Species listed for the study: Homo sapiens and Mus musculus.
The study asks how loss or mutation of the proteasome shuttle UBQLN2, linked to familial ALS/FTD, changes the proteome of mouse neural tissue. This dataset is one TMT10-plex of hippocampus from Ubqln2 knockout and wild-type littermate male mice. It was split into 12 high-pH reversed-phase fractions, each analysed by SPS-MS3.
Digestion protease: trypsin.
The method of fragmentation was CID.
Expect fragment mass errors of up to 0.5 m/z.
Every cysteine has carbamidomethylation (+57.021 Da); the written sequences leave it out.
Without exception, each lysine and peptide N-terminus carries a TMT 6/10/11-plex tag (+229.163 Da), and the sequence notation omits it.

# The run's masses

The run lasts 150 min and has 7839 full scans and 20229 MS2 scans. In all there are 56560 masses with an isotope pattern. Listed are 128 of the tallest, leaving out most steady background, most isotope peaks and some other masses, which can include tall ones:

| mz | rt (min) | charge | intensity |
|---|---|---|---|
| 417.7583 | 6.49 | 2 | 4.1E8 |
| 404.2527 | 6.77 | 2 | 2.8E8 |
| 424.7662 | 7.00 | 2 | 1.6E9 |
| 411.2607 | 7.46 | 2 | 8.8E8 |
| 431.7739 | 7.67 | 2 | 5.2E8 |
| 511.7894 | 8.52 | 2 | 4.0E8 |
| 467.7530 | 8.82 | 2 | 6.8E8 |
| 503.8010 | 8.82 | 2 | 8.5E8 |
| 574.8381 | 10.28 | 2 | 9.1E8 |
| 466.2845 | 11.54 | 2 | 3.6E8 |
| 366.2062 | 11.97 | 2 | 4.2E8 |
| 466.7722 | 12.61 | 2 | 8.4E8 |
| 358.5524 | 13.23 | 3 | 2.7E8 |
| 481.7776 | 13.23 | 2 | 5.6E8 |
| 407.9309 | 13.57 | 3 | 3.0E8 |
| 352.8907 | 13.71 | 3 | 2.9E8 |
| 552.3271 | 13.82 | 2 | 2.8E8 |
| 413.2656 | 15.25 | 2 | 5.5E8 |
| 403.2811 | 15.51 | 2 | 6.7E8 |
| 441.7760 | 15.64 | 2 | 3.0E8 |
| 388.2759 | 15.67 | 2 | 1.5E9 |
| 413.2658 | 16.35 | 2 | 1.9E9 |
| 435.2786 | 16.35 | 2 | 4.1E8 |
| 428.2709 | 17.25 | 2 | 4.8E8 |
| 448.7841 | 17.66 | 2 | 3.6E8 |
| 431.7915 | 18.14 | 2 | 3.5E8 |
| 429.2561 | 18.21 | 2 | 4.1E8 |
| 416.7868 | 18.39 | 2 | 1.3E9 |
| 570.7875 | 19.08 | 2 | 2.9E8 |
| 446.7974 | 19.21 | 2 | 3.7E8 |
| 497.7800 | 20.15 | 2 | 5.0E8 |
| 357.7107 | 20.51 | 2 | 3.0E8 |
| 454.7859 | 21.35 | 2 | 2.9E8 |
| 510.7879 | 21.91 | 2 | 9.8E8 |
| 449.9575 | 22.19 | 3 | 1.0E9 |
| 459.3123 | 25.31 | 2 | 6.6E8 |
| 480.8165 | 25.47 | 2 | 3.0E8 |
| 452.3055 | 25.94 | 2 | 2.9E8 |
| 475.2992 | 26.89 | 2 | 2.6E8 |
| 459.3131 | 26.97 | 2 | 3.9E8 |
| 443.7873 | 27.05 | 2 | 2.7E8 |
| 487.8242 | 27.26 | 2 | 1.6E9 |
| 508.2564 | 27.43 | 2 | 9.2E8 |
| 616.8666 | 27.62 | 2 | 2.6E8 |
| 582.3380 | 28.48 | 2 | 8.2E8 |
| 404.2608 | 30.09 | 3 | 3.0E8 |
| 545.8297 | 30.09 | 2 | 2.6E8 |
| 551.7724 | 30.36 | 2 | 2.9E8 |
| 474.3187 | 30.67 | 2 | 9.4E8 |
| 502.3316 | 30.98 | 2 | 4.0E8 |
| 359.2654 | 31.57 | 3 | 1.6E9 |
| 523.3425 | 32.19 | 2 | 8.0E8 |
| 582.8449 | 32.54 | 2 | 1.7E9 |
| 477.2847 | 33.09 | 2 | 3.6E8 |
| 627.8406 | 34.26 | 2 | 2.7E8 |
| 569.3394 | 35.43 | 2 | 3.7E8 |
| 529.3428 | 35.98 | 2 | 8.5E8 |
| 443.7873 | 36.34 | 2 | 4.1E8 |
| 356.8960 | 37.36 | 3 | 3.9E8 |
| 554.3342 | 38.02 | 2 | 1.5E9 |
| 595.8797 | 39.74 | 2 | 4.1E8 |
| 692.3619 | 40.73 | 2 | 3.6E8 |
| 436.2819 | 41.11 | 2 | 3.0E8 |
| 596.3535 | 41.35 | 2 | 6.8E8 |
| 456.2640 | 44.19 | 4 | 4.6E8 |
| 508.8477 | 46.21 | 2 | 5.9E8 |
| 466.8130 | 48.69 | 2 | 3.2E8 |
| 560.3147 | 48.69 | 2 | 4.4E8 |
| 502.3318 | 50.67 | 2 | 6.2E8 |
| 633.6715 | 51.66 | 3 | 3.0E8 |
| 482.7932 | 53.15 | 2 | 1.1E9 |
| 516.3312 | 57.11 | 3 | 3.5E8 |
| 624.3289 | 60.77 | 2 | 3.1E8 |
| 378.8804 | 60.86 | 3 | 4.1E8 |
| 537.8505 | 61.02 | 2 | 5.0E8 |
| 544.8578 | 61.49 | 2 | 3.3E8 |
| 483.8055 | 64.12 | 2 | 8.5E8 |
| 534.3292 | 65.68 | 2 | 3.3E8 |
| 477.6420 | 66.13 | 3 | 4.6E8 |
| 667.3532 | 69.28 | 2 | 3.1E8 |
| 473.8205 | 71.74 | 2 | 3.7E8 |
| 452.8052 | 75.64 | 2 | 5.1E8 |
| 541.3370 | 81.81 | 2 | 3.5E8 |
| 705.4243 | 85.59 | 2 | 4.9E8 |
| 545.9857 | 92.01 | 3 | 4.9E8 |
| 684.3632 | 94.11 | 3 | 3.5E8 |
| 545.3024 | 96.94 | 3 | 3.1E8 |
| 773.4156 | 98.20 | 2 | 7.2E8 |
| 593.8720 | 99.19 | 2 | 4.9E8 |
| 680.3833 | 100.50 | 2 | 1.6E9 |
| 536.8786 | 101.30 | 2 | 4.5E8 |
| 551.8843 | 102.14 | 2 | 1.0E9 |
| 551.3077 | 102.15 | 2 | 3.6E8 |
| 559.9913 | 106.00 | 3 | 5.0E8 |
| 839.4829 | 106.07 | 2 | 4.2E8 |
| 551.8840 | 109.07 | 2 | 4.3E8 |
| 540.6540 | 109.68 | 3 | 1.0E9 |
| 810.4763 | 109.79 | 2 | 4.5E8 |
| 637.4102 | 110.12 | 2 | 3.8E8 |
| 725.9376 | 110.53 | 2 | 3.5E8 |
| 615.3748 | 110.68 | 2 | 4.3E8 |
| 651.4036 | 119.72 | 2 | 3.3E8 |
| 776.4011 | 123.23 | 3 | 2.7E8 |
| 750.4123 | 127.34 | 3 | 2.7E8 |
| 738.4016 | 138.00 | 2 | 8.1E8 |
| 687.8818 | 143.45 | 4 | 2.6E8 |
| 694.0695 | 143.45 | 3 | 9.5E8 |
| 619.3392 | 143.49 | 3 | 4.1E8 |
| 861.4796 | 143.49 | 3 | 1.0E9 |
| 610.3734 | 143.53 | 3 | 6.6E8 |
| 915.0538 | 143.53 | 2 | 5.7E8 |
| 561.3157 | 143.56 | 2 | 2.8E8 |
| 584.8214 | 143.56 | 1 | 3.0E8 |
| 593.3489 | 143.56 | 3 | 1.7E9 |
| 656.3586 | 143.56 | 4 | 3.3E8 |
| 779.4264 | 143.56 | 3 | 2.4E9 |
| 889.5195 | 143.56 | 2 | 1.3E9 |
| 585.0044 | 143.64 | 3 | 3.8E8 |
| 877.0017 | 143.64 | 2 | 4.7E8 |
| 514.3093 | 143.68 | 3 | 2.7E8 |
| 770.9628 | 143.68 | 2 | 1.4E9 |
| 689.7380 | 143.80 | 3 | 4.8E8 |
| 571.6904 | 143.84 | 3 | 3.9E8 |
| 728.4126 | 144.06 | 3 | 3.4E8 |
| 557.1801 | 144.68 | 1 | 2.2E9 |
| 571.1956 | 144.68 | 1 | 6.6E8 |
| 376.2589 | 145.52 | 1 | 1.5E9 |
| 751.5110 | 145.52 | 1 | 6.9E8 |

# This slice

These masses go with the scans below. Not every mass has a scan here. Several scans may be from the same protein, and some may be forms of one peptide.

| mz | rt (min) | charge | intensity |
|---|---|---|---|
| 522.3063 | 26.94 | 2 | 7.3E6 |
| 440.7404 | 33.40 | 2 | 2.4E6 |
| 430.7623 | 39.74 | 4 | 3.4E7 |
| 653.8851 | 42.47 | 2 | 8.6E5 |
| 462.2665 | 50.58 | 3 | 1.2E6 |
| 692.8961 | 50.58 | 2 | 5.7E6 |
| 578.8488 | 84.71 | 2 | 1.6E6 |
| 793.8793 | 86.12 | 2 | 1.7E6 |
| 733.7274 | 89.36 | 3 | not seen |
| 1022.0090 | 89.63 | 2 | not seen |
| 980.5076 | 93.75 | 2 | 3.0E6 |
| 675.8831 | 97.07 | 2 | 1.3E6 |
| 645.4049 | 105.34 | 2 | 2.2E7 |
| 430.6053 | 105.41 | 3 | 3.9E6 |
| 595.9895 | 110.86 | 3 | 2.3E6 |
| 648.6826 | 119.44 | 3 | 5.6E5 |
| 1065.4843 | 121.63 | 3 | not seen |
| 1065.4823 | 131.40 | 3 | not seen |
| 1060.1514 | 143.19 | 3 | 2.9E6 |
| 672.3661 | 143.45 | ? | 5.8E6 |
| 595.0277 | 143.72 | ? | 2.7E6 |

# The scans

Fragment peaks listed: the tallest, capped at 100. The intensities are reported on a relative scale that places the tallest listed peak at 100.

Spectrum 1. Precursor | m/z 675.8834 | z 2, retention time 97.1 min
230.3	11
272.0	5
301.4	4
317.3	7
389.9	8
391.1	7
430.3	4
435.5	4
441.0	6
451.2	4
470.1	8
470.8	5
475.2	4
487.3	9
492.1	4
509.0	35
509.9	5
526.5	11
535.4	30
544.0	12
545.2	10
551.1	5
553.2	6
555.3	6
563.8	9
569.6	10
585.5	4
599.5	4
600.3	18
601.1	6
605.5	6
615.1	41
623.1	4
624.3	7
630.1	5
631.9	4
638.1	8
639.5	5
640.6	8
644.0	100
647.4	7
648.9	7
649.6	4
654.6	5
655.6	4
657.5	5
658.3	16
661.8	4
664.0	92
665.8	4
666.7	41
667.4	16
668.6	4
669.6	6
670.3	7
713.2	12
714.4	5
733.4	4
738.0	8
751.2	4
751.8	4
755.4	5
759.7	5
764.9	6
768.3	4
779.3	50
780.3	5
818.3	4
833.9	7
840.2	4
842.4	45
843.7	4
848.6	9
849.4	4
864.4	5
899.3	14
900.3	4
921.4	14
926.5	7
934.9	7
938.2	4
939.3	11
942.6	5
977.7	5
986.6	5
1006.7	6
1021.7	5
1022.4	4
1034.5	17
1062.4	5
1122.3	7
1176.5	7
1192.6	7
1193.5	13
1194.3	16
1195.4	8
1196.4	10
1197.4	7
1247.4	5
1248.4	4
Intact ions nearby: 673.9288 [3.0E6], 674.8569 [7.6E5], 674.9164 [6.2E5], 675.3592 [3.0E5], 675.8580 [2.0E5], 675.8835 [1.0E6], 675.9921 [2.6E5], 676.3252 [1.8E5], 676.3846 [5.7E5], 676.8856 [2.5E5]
Explained peaks:
- b2, 430.3
- b3, 487.3
- y5-NH3, 492.1
- y5, 509.0
- y5 isotope, 509.9
- b4, 600.3
- b4 isotope, 601.1
- y6, 638.1
- precursor-H2O 2+, 666.7
- b5, 713.2
- b5 isotope, 714.4
- b6, 842.4
- y8, 864.4
- b7, 899.3
- b7 isotope, 900.3
- y9, 921.4
- y10, 1034.5
- b8, 1062.4
- b10, 1176.5
Sequence: SLGLIEGYGGR
Probability correct: 99%
Protein: Polypeptide N-acetylgalactosaminyltransferase 17 (Galnt17, Q7TT15)

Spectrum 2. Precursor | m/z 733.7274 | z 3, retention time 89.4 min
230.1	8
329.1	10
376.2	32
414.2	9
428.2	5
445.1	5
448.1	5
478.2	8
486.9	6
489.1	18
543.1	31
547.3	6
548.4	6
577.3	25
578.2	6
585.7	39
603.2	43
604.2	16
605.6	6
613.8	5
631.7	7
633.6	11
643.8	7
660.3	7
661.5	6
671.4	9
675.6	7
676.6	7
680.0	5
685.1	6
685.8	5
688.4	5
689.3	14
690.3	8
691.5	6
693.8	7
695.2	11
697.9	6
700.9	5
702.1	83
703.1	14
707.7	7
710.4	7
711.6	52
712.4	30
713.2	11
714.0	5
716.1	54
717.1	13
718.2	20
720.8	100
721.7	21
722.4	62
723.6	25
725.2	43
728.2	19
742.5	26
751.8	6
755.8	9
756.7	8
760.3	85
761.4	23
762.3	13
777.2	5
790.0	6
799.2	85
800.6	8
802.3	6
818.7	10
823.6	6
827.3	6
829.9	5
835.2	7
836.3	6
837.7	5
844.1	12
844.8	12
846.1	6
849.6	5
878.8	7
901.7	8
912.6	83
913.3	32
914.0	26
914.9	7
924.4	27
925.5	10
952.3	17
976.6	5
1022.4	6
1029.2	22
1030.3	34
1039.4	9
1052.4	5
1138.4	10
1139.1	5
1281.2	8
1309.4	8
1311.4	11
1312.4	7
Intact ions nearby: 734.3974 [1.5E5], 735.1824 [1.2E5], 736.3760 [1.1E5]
Explained peaks:
- y1, 376.2
- b2, 445.1
- y2, 489.1
- b3-NH3, 543.1
- y8 2+, 585.7
- y3, 603.2
- y3 isotope, 604.2
- b4, 689.3
- b4 isotope, 690.3
- y4, 716.1
- y4 isotope, 717.1
- y11 2+, 720.8
- b12 2+, 742.5
- y12 2+, 755.8
- b5, 760.3
- b5 isotope, 761.4
- b13 2+, 799.2
- y5-NH3, 827.3
- y5, 844.1
- b15 2+, 912.6
- b8, 1029.2
Sequence: SQDEAPGDPTQQLNLK
Probability correct: 99%
Protein: Fermitin family homolog 3 (Fermt3, Q8K1B8)

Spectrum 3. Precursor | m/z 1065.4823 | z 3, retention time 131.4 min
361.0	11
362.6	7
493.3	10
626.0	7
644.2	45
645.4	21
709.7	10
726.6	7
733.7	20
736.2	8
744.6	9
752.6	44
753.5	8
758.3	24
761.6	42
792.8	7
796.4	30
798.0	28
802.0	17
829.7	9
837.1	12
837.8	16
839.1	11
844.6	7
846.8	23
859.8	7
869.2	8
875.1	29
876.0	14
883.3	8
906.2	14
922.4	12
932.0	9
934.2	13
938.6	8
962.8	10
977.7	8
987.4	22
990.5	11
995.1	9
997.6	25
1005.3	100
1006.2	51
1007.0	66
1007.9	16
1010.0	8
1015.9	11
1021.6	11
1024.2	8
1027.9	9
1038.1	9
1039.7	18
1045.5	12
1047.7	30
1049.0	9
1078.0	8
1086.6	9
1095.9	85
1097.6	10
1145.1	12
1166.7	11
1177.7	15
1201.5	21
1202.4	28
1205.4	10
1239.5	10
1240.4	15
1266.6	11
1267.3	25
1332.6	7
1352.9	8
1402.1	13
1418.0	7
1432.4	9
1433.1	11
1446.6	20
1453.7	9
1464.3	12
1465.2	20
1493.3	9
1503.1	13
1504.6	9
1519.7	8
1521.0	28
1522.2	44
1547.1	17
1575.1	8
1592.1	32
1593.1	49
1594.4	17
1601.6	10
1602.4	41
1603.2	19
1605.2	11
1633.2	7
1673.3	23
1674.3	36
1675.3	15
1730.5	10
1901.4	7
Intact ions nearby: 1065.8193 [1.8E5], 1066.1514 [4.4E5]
Explained peaks:
- y3, 361.0
- y5, 644.2
- y5 isotope, 645.4
- y6, 758.3
- y13 2+, 761.6
- b13-H2O 2+, 792.8
- b13 2+, 802.0
- y15 2+, 846.8
- y16 2+, 875.1
- y17 2+, 932.0
- b7-H2O, 987.4
- y18 2+, 997.6
- b7, 1005.3
- b7 isotope, 1006.2
- b18 2+, 1015.9
- y19-H2O 2+, 1038.1
- y20-H2O 2+, 1086.6
- y20 2+, 1095.9
- y21 2+, 1145.1
- b9, 1201.5
- y22 2+, 1202.4
- y23 2+, 1266.6
- b10, 1332.6
- b24 2+, 1418.0
- b11, 1446.6
Sequence: M[Oxidation]SAQENVPVMNGVAGPDSEDYNPWADR
Probability correct: 99%
Protein: BAR/IMD domain-containing adapter protein 2 (Baiap2, Q8BKX1)

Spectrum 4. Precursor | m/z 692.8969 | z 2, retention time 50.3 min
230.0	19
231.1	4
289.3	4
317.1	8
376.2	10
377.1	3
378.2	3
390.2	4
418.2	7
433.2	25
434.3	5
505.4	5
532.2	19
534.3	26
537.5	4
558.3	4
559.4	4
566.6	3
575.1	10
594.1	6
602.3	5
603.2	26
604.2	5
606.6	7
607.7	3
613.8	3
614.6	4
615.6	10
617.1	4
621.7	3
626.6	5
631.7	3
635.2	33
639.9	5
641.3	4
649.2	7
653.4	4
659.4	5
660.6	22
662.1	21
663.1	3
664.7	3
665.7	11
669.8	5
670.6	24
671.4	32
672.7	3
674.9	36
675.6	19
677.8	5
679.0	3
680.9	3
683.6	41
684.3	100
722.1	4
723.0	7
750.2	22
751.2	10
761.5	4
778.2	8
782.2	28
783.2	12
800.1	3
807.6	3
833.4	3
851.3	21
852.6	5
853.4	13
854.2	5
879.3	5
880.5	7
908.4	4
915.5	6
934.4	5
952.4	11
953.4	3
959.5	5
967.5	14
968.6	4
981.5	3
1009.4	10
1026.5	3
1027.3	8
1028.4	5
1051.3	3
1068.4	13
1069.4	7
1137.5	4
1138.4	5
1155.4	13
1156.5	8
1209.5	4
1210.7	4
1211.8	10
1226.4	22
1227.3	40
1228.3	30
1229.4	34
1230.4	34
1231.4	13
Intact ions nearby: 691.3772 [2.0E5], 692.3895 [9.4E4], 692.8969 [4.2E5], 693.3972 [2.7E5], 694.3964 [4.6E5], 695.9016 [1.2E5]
Explained peaks:
- b1, 317.1
- y1, 376.2
- y1 isotope, 377.1
- a2, 390.2
- b2, 418.2
- y2, 433.2
- y2 isotope, 434.3
- b3, 532.2
- y3, 534.3
- b4, 603.2
- b4 isotope, 604.2
- y4, 635.2
- precursor-H2O 2+, 684.3
- b5, 750.2
- b5 isotope, 751.2
- y5, 782.2
- y5 isotope, 783.2
- b6-H2O, 833.4
- b6, 851.3
- y6, 853.4
- y6 isotope, 854.2
- b7-H2O, 934.4
- b7, 952.4
- b7 isotope, 953.4
- y7, 967.5
- y7 isotope, 968.6
- b8, 1009.4
- y8, 1068.4
- y8 isotope, 1069.4
Sequence: STNAFTTGK
Probability correct: 99%
Protein: Gamma-aminobutyric acid receptor subunit alpha-5 (Gabra5, Q8BHJ7)

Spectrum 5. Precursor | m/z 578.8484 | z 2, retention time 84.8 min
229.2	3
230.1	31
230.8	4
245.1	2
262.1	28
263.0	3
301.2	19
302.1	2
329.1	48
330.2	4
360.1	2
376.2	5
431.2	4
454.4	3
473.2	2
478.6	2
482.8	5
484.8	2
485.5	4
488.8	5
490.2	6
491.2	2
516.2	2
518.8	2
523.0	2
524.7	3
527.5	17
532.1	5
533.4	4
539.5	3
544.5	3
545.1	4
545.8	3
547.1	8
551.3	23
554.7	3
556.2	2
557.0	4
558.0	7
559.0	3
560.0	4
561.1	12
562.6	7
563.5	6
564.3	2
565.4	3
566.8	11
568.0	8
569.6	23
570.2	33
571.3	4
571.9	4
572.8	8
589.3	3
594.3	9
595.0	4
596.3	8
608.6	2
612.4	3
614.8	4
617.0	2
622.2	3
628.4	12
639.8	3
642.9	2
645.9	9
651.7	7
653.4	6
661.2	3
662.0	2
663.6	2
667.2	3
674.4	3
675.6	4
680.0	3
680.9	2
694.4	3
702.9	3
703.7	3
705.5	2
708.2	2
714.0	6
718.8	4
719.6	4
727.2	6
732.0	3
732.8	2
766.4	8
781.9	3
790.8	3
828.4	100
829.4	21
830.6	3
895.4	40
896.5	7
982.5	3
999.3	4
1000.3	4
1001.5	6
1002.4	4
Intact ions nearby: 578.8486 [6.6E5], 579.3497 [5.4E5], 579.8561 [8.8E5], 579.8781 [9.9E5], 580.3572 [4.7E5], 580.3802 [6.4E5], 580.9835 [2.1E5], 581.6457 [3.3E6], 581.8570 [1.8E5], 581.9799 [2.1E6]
Explained peaks:
- y2, 262.1
- a1, 301.2
- b1, 329.1
- y5, 561.1
- precursor-H2O 2+, 570.2
- b4, 596.3
- b5, 653.4
- y6, 674.4
- b6, 766.4
- y8, 828.4
- y8 isotope, 829.4
- b7, 895.4
- b7 isotope, 896.5
- b8, 982.5
Sequence: VPGLGLESR
Probability correct: 98%
Protein: Protein capicua homolog (Cic, Q924A2)

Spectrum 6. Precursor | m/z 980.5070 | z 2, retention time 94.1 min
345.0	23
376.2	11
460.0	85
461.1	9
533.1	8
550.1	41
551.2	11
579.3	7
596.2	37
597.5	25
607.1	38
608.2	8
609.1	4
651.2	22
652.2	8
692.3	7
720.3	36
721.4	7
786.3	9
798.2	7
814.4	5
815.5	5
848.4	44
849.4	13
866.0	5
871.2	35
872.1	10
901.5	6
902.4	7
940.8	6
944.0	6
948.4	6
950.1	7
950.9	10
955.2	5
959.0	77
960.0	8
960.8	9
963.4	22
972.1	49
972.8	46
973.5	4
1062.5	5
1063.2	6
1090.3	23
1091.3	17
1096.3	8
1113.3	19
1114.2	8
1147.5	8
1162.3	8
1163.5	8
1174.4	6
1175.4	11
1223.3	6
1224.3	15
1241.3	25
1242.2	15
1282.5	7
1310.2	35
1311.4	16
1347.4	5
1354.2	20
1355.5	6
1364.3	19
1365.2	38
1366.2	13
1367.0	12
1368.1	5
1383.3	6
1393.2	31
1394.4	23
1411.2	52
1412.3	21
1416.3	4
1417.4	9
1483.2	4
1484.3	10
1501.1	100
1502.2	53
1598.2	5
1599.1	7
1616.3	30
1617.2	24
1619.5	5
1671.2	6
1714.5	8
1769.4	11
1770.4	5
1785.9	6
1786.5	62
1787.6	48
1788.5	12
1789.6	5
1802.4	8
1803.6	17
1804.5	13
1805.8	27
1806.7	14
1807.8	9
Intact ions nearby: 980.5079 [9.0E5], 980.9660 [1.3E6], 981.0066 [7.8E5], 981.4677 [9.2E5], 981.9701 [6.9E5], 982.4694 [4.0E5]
Explained peaks:
- y1, 376.2
- y3, 596.2
- b5, 786.3
- y5, 798.2
Sequence: QGELENYVSDGYK
Probability correct: 30%
Protein: BAR/IMD domain-containing adapter protein 2 (Baiap2, Q8BKX1), if the peptide is right

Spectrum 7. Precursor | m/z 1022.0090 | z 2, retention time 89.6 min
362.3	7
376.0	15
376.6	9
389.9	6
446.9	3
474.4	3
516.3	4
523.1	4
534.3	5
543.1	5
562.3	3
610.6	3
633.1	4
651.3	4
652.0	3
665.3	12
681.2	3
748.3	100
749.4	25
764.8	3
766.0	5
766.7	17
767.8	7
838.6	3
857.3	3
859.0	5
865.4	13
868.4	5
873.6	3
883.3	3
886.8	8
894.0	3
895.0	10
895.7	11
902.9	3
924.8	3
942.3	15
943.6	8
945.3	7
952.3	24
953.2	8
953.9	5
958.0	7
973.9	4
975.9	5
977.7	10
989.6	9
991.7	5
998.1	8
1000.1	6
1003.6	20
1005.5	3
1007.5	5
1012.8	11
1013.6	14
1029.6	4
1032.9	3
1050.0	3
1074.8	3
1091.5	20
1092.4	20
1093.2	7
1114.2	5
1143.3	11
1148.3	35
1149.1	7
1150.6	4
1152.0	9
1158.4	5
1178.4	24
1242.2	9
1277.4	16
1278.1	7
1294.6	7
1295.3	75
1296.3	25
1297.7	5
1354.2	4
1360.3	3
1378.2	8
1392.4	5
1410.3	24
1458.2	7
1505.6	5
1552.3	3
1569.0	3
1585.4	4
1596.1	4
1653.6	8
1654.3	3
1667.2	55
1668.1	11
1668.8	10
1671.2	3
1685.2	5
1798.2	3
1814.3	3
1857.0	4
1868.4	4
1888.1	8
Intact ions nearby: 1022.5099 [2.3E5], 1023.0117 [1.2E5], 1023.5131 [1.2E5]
Explained peaks:
- y1, 376.0
- b1, 389.9
- b2, 446.9
- b4, 633.1
- y4, 665.3
- b5, 748.3
- b5 isotope, 749.4
- y6, 865.4
- b7, 952.3
- b7 isotope, 953.2
- precursor-H2O 2+, 1012.8
- y8, 1091.5
- y9, 1148.3
- b9, 1178.4
- b10, 1277.4
- y10, 1295.3
- y10 isotope, 1296.3
- y11, 1410.3
- y14, 1653.6
Sequence: CGSVDFGPEVTSSDK
Probability correct: 99%
Protein: Vacuolar protein sorting-associated protein 33B (Vps33b, P59016)

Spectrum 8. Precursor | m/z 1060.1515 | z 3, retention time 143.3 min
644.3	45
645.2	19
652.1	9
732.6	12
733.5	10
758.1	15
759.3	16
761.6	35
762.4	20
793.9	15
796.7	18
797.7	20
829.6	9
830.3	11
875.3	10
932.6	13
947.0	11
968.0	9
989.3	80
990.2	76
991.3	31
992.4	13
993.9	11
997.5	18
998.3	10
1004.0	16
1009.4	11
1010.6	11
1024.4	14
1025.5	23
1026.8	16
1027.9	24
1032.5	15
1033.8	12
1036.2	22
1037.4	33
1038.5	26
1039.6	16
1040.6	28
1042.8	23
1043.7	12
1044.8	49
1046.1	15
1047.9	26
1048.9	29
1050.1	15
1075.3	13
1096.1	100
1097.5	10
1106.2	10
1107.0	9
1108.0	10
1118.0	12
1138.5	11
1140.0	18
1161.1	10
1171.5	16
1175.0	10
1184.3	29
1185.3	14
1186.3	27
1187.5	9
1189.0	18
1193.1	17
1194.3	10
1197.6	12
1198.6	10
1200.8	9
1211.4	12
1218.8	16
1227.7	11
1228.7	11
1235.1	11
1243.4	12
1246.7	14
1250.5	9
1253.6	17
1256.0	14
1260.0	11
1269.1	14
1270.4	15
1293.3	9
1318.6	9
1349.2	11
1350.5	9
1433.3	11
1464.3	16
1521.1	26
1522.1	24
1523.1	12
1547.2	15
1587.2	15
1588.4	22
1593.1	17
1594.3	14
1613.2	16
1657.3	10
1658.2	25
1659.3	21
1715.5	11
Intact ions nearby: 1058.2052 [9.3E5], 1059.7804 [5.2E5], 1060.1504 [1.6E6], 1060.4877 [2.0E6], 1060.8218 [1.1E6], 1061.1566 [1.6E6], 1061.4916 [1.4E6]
Relative to scan 3, the neutral mass is about 15.99 Da lighter. The peaks in common include scan 3's y5, y6, y13 2+ and y18 2+. Moved by the same mass, divided by the ion's charge: scan 3's b7 to 989.3, b13 2+ to 793.9.
Explained peaks:
- y5, 644.3
- y5 isotope, 645.2
- y6, 758.1
- y13 2+, 761.6
- b13 2+, 793.9
- y14 2+, 796.7
- b14 2+, 829.6
- b7, 989.3
- y18 2+, 997.5
- y8, 1036.2
Sequence: MSAQENVPVMNGVAGPDSEDYNPWADR
Probability correct: 90%
Protein: BAR/IMD domain-containing adapter protein 2 (Baiap2, Q8BKX1)

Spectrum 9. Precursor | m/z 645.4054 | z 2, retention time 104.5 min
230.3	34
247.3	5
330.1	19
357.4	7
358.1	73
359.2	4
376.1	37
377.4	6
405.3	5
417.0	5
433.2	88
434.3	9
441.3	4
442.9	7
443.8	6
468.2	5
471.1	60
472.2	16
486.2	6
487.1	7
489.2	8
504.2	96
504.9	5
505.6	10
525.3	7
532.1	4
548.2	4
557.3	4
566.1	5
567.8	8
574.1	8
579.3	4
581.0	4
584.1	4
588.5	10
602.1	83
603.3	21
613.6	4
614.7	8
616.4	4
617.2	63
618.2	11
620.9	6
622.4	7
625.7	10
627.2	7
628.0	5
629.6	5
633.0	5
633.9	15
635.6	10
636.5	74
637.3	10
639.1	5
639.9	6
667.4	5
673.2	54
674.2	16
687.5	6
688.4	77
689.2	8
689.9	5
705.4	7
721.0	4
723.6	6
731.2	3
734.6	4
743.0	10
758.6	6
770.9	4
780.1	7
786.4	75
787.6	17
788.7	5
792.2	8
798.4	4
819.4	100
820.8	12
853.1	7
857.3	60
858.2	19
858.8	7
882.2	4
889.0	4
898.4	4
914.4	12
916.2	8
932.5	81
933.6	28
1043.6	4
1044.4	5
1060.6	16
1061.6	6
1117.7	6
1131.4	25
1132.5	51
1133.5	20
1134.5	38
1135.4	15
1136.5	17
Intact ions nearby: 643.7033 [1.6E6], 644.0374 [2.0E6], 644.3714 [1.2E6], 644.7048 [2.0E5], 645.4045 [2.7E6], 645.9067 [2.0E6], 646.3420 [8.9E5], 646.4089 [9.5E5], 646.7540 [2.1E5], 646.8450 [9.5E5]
Explained peaks:
- a1, 330.1
- b1, 358.1
- y1, 376.1
- y2, 433.2
- y2 isotope, 434.3
- b2, 471.1
- b2 isotope, 472.2
- y3-H2O, 486.2
- y3-NH3, 487.1
- y3, 504.2
- a3, 574.1
- b3-H2O, 584.1
- b3, 602.1
- b3 isotope, 603.3
- y4, 617.2
- y4 isotope, 618.2
- precursor-H2O 2+, 636.5
- b4, 673.2
- b4 isotope, 674.2
- y5, 688.4
- b5, 786.4
- y6, 819.4
- b6, 857.3
- b6 isotope, 858.2
- b7, 914.4
- y7, 932.5
- y7 isotope, 933.6
Sequence: QLMALAGK
Probability correct: 99%
Protein: Isoform 4 of Microtubule-associated protein 4 (Map4, P27546-4) (or a close relative)

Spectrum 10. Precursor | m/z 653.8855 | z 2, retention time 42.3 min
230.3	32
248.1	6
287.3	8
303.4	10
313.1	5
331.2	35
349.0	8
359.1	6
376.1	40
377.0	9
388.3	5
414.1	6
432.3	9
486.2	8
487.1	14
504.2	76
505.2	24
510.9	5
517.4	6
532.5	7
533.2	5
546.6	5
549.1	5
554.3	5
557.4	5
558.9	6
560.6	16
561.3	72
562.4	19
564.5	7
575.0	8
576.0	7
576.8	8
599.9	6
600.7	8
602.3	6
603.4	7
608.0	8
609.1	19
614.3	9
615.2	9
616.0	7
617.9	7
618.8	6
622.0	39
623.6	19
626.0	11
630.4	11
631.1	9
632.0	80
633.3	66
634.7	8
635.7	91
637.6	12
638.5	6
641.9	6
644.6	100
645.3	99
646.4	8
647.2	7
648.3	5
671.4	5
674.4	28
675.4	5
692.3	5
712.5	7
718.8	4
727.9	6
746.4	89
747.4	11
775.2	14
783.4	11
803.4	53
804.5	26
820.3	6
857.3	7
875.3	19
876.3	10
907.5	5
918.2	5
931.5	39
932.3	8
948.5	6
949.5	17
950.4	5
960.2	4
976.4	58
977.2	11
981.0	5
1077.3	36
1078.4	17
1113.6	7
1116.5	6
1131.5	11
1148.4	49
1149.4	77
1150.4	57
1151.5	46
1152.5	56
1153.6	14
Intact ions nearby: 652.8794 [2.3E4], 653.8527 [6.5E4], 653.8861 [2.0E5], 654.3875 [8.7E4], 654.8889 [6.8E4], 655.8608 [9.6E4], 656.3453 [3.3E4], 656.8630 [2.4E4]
Explained peaks:
- b1, 331.2
- y1, 376.1
- y1 isotope, 377.0
- b2-H2O, 414.1
- b2, 432.3
- y2-H2O, 486.2
- y2, 504.2
- y2 isotope, 505.2
- a3, 533.2
- b3, 561.3
- b3 isotope, 562.4
- y3-H2O, 615.2
- y3, 633.3
- precursor-H2O 2+, 644.6
- b4, 674.4
- b4 isotope, 675.4
- y4, 746.4
- y4 isotope, 747.4
- b5, 803.4
- b5 isotope, 804.5
- y5, 875.3
- y5 isotope, 876.3
- b6, 931.5
- b6 isotope, 932.3
- y6, 976.4
- y6 isotope, 977.2
Sequence: TTELEQK
Probability correct: 99%
Protein: Synaptotagmin-16 (Syt16, Q7TN83)

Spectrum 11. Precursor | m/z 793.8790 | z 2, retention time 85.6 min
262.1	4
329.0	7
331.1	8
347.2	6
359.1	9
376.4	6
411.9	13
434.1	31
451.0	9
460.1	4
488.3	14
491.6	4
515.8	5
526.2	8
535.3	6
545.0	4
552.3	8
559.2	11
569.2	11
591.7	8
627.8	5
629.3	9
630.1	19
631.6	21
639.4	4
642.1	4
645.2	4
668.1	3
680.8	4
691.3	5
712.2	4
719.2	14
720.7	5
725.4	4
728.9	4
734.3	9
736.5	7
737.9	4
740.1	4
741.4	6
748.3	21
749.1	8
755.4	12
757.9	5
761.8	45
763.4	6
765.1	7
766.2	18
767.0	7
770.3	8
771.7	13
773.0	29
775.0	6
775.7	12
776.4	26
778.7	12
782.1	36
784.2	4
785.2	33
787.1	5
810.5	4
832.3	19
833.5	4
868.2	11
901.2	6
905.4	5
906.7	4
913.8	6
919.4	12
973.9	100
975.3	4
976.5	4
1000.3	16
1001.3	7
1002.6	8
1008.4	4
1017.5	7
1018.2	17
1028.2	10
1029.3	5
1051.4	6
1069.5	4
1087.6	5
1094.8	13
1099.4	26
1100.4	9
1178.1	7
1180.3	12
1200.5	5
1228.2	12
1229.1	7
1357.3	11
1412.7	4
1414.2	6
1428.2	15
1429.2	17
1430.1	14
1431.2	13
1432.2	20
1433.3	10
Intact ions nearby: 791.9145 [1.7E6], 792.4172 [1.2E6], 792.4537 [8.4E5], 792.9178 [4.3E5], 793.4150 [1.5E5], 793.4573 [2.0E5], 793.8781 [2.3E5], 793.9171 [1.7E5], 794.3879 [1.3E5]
Explained peaks:
- y2, 262.1
- a1, 331.1
- b1, 359.1
- a2, 460.1
- b2, 488.3
- b3, 559.2
- y4, 569.2
- b4, 719.2
- y6, 755.4
- precursor-H2O 2+, 785.2
- b5, 832.3
- y7, 868.2
- b6, 919.4
- y8, 1028.2
- y8 isotope, 1029.3
- y9, 1099.4
- y9 isotope, 1100.4
- b10, 1412.7
Sequence: EEACLSVCFSR
Probability correct: 99%
Protein: Geranylgeranyl transferase type-2 subunit alpha (Rabggta, Q9JHK4)

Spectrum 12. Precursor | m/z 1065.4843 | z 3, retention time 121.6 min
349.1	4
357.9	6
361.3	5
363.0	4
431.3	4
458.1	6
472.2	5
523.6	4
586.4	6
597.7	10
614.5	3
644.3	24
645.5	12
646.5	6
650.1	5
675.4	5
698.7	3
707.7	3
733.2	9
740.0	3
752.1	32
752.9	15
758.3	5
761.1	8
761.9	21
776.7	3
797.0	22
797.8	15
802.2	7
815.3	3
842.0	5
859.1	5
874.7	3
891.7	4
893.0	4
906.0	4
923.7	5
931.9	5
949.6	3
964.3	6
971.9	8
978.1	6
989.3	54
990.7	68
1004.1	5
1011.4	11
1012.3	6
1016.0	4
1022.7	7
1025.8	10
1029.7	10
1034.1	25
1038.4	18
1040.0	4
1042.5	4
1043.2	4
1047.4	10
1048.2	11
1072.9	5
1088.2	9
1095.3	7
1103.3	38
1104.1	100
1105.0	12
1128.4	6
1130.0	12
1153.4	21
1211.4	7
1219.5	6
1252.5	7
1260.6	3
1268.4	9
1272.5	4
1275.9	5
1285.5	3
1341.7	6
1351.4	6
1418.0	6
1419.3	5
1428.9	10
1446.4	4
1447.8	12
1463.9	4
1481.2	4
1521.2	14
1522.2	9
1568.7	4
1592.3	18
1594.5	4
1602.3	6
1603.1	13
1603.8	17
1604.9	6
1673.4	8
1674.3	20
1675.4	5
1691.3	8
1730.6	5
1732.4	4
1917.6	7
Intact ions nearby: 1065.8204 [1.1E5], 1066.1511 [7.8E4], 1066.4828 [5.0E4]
Relative to scan 8, this peptide measures about 16.00 Da heavier. The peaks in common include that scan's b7, y5 and y14 2+.
Explained peaks:
- y5, 644.3
- y5 isotope, 645.5
- y12 2+, 733.2
- y13-H2O 2+ or b12 2+, 752.1
- y14 2+, 797.0
- y17 2+, 931.9
- b17 2+, 971.9
- b7, 989.3
- y20 2+, 1103.3
- y21 2+, 1153.4
- y10, 1252.5
- y14, 1592.3
Sequence: MSAQENVPVM[Oxidation]NGVAGPDSEDYNPWADR
Probability correct: 95%
Protein: BAR/IMD domain-containing adapter protein 2 (Baiap2, Q8BKX1)

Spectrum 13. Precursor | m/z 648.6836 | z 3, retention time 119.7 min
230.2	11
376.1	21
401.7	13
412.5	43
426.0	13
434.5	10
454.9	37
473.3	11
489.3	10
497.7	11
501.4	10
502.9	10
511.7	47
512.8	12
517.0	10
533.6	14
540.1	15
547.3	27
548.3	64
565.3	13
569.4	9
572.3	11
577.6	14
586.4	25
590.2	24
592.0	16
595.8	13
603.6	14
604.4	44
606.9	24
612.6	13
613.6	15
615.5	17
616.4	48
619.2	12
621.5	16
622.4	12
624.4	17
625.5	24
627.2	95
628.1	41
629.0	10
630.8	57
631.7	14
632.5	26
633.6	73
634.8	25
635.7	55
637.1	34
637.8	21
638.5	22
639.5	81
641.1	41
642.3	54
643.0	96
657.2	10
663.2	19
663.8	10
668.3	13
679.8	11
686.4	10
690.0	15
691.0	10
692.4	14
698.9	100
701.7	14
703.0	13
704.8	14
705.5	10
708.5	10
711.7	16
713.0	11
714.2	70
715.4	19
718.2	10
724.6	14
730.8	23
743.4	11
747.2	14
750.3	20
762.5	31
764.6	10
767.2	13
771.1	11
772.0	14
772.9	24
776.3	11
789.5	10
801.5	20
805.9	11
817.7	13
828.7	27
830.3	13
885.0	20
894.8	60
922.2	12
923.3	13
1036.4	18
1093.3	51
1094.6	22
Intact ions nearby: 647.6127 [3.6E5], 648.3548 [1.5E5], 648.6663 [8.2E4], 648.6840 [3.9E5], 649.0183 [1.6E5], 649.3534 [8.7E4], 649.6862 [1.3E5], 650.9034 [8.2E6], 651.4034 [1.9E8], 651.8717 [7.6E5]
Explained peaks:
- b8 2+, 454.9
- b9 2+, 511.7
- y9 2+, 547.3
- y4, 548.3
- b10 2+, 592.0
- b11 2+, 641.1
- b5, 657.2
- y5, 663.2
- y12 2+, 679.8
- b12 2+, 698.9
- b6, 714.2
- y6, 762.5
- y15 2+, 801.5
- y7, 922.2
- y8, 1036.4
- y9, 1093.3
Sequence: IAATAGHGNCVDFLIR
Probability correct: 99%
Protein: Ankyrin repeat and SOCS box protein 1 (Asb1, Q9WV74)

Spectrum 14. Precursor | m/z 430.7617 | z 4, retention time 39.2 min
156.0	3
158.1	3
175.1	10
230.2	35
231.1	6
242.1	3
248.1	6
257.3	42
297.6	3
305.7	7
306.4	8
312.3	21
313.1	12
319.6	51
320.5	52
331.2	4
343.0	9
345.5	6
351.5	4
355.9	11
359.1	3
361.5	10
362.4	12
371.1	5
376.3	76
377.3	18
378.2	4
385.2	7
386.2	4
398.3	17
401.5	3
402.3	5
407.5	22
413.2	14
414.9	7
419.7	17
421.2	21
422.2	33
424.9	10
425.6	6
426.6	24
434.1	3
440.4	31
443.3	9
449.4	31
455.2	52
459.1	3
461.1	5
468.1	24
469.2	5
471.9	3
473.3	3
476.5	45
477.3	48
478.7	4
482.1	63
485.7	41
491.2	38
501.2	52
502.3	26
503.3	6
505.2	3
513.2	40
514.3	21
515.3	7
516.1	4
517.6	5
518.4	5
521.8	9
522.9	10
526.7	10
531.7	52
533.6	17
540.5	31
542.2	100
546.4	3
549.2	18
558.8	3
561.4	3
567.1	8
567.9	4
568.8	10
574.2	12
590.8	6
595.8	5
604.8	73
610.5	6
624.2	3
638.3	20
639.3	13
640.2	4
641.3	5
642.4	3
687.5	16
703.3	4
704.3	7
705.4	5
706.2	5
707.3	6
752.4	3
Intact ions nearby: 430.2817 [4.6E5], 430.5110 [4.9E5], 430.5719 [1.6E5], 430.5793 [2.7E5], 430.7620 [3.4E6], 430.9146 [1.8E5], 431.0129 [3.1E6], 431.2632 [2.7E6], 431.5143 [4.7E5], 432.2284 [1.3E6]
Explained peaks:
- y2 2+, 257.3
- b4 2+, 319.6
- b1, 331.2
- y1 or b5 2+, 376.3
- y8 3+, 407.5
- y5 2+, 421.2
- b6 2+, 440.4
- a3, 473.3
- y6 2+, 485.7
- b7 2+, 491.2
- b3, 501.2
- y2, 513.2
- b8 2+, 540.5
- y7 2+, 542.2
- b9 2+, 604.8
- b4, 638.3
- y3, 641.3
Sequence: TVAHIQTVQHK
Probability correct: 60%
Competing matches: TVAHLQTVQHK (prob. 35%)
Protein: Long-chain specific acyl-CoA dehydrogenase, mitochondrial (Acadl, P51174)

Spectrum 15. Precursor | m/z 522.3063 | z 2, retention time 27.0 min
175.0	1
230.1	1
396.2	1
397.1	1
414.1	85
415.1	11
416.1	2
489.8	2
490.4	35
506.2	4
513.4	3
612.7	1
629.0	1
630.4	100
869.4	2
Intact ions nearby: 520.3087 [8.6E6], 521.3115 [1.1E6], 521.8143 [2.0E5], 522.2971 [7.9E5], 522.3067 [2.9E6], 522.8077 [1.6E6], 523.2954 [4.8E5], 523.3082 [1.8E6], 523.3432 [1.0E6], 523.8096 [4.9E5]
Explained peaks:
- y1, 175.0
- y4-NH3, 397.1
- y4, 414.1
- y4 isotope, 415.1
- precursor-H2O 2+, 513.4
- b4, 630.4
- b7, 869.4
Sequence: SVVDPAAR
Probability correct: 90%
Protein: PRELI domain containing protein 3A (Prelid3a, Q8VE85)

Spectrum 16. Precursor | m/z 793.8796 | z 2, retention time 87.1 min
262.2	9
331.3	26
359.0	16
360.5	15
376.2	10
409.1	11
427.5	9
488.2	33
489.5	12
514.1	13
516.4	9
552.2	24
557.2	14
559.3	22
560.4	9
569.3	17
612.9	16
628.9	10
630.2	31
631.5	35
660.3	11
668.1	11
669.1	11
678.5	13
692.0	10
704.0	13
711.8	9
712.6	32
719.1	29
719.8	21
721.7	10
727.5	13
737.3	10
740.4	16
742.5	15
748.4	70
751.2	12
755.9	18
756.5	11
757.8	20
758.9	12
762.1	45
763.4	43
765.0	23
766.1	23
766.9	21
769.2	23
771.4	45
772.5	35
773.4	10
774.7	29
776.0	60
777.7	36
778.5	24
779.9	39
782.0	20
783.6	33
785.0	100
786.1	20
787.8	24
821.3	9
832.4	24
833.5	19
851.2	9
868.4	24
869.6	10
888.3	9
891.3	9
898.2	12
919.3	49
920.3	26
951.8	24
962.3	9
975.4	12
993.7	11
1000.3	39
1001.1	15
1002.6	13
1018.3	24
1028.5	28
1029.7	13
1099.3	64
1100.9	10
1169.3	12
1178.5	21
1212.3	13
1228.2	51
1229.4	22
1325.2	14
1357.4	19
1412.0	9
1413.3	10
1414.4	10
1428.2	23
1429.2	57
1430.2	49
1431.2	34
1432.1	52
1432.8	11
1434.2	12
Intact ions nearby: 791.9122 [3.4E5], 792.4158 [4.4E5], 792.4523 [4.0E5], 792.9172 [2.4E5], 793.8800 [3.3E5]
The same precursor as scan 11, but 2 min later. Shared peaks include that scan's b3, b4, b5, b6, y4, y7, y8 and y9.
Explained peaks:
- b1, 359.0
- y3, 409.1
- b2, 488.2
- b3, 559.3
- b3 isotope, 560.4
- y4, 569.3
- y5, 668.1
- b4, 719.1
- precursor-H2O 2+, 785.0
- b5, 832.4
- y7-NH3, 851.2
- y7, 868.4
- y7 isotope, 869.6
- b6, 919.3
- b6 isotope, 920.3
- b7-H2O, 1000.3
- b7-H2O isotope, 1001.1
- b7, 1018.3
- y8, 1028.5
- y9, 1099.3
- b8, 1178.5
- y10, 1228.2
- y10 isotope, 1229.4
Sequence: EEACLSVCFSR
Probability correct: 99%
Protein: Geranylgeranyl transferase type-2 subunit alpha (Rabggta, Q9JHK4)

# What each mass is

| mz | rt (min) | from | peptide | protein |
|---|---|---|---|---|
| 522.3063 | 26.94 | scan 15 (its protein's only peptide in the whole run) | SVVDPAAR | Prelid3a (rests on one peptide) |
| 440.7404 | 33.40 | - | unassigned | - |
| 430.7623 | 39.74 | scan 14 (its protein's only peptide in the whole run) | TVAHIQTVQHK (I or L uncertain) | Acadl (rests on one peptide) |
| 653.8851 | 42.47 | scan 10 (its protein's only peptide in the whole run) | TTELEQK | Syt16 (rests on one peptide) |
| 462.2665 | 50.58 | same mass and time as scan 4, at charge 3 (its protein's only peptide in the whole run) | STNAFTTGK | Gabra5 (rests on one peptide) |
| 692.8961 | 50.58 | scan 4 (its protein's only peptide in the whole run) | STNAFTTGK | Gabra5 (rests on one peptide) |
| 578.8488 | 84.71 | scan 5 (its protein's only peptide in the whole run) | VPGLGLESR | Cic (rests on one peptide) |
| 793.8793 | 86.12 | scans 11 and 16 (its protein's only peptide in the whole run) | EEACLSVCFSR | Rabggta (rests on one peptide) |
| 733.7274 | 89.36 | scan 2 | SQDEAPGDPTQQLNLK | Fermt3 |
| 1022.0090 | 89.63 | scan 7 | CGSVDFGPEVTSSDK | Vps33b |
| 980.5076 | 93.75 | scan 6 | QGELENYVSDGYK (only a guess) | Baiap2, if the peptide is right |
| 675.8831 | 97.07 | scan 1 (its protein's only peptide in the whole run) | SLGLIEGYGGR | Galnt17 (rests on one peptide) |
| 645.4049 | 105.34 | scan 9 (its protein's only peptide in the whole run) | QLMALAGK | Map4 (or a close relative) (rests on one peptide) |
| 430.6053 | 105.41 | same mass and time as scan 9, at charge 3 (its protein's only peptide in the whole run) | QLMALAGK | Map4 (or a close relative) (rests on one peptide) |
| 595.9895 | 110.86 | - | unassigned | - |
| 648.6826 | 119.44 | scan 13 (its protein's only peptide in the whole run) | IAATAGHGNCVDFLIR | Asb1 (rests on one peptide) |
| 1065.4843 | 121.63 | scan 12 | MSAQENVPVM[Oxidation]NGVAGPDSEDYNPWADR | Baiap2 |
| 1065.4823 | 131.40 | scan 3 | M[Oxidation]SAQENVPVMNGVAGPDSEDYNPWADR | Baiap2 |
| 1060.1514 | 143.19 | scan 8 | MSAQENVPVMNGVAGPDSEDYNPWADR | Baiap2 |
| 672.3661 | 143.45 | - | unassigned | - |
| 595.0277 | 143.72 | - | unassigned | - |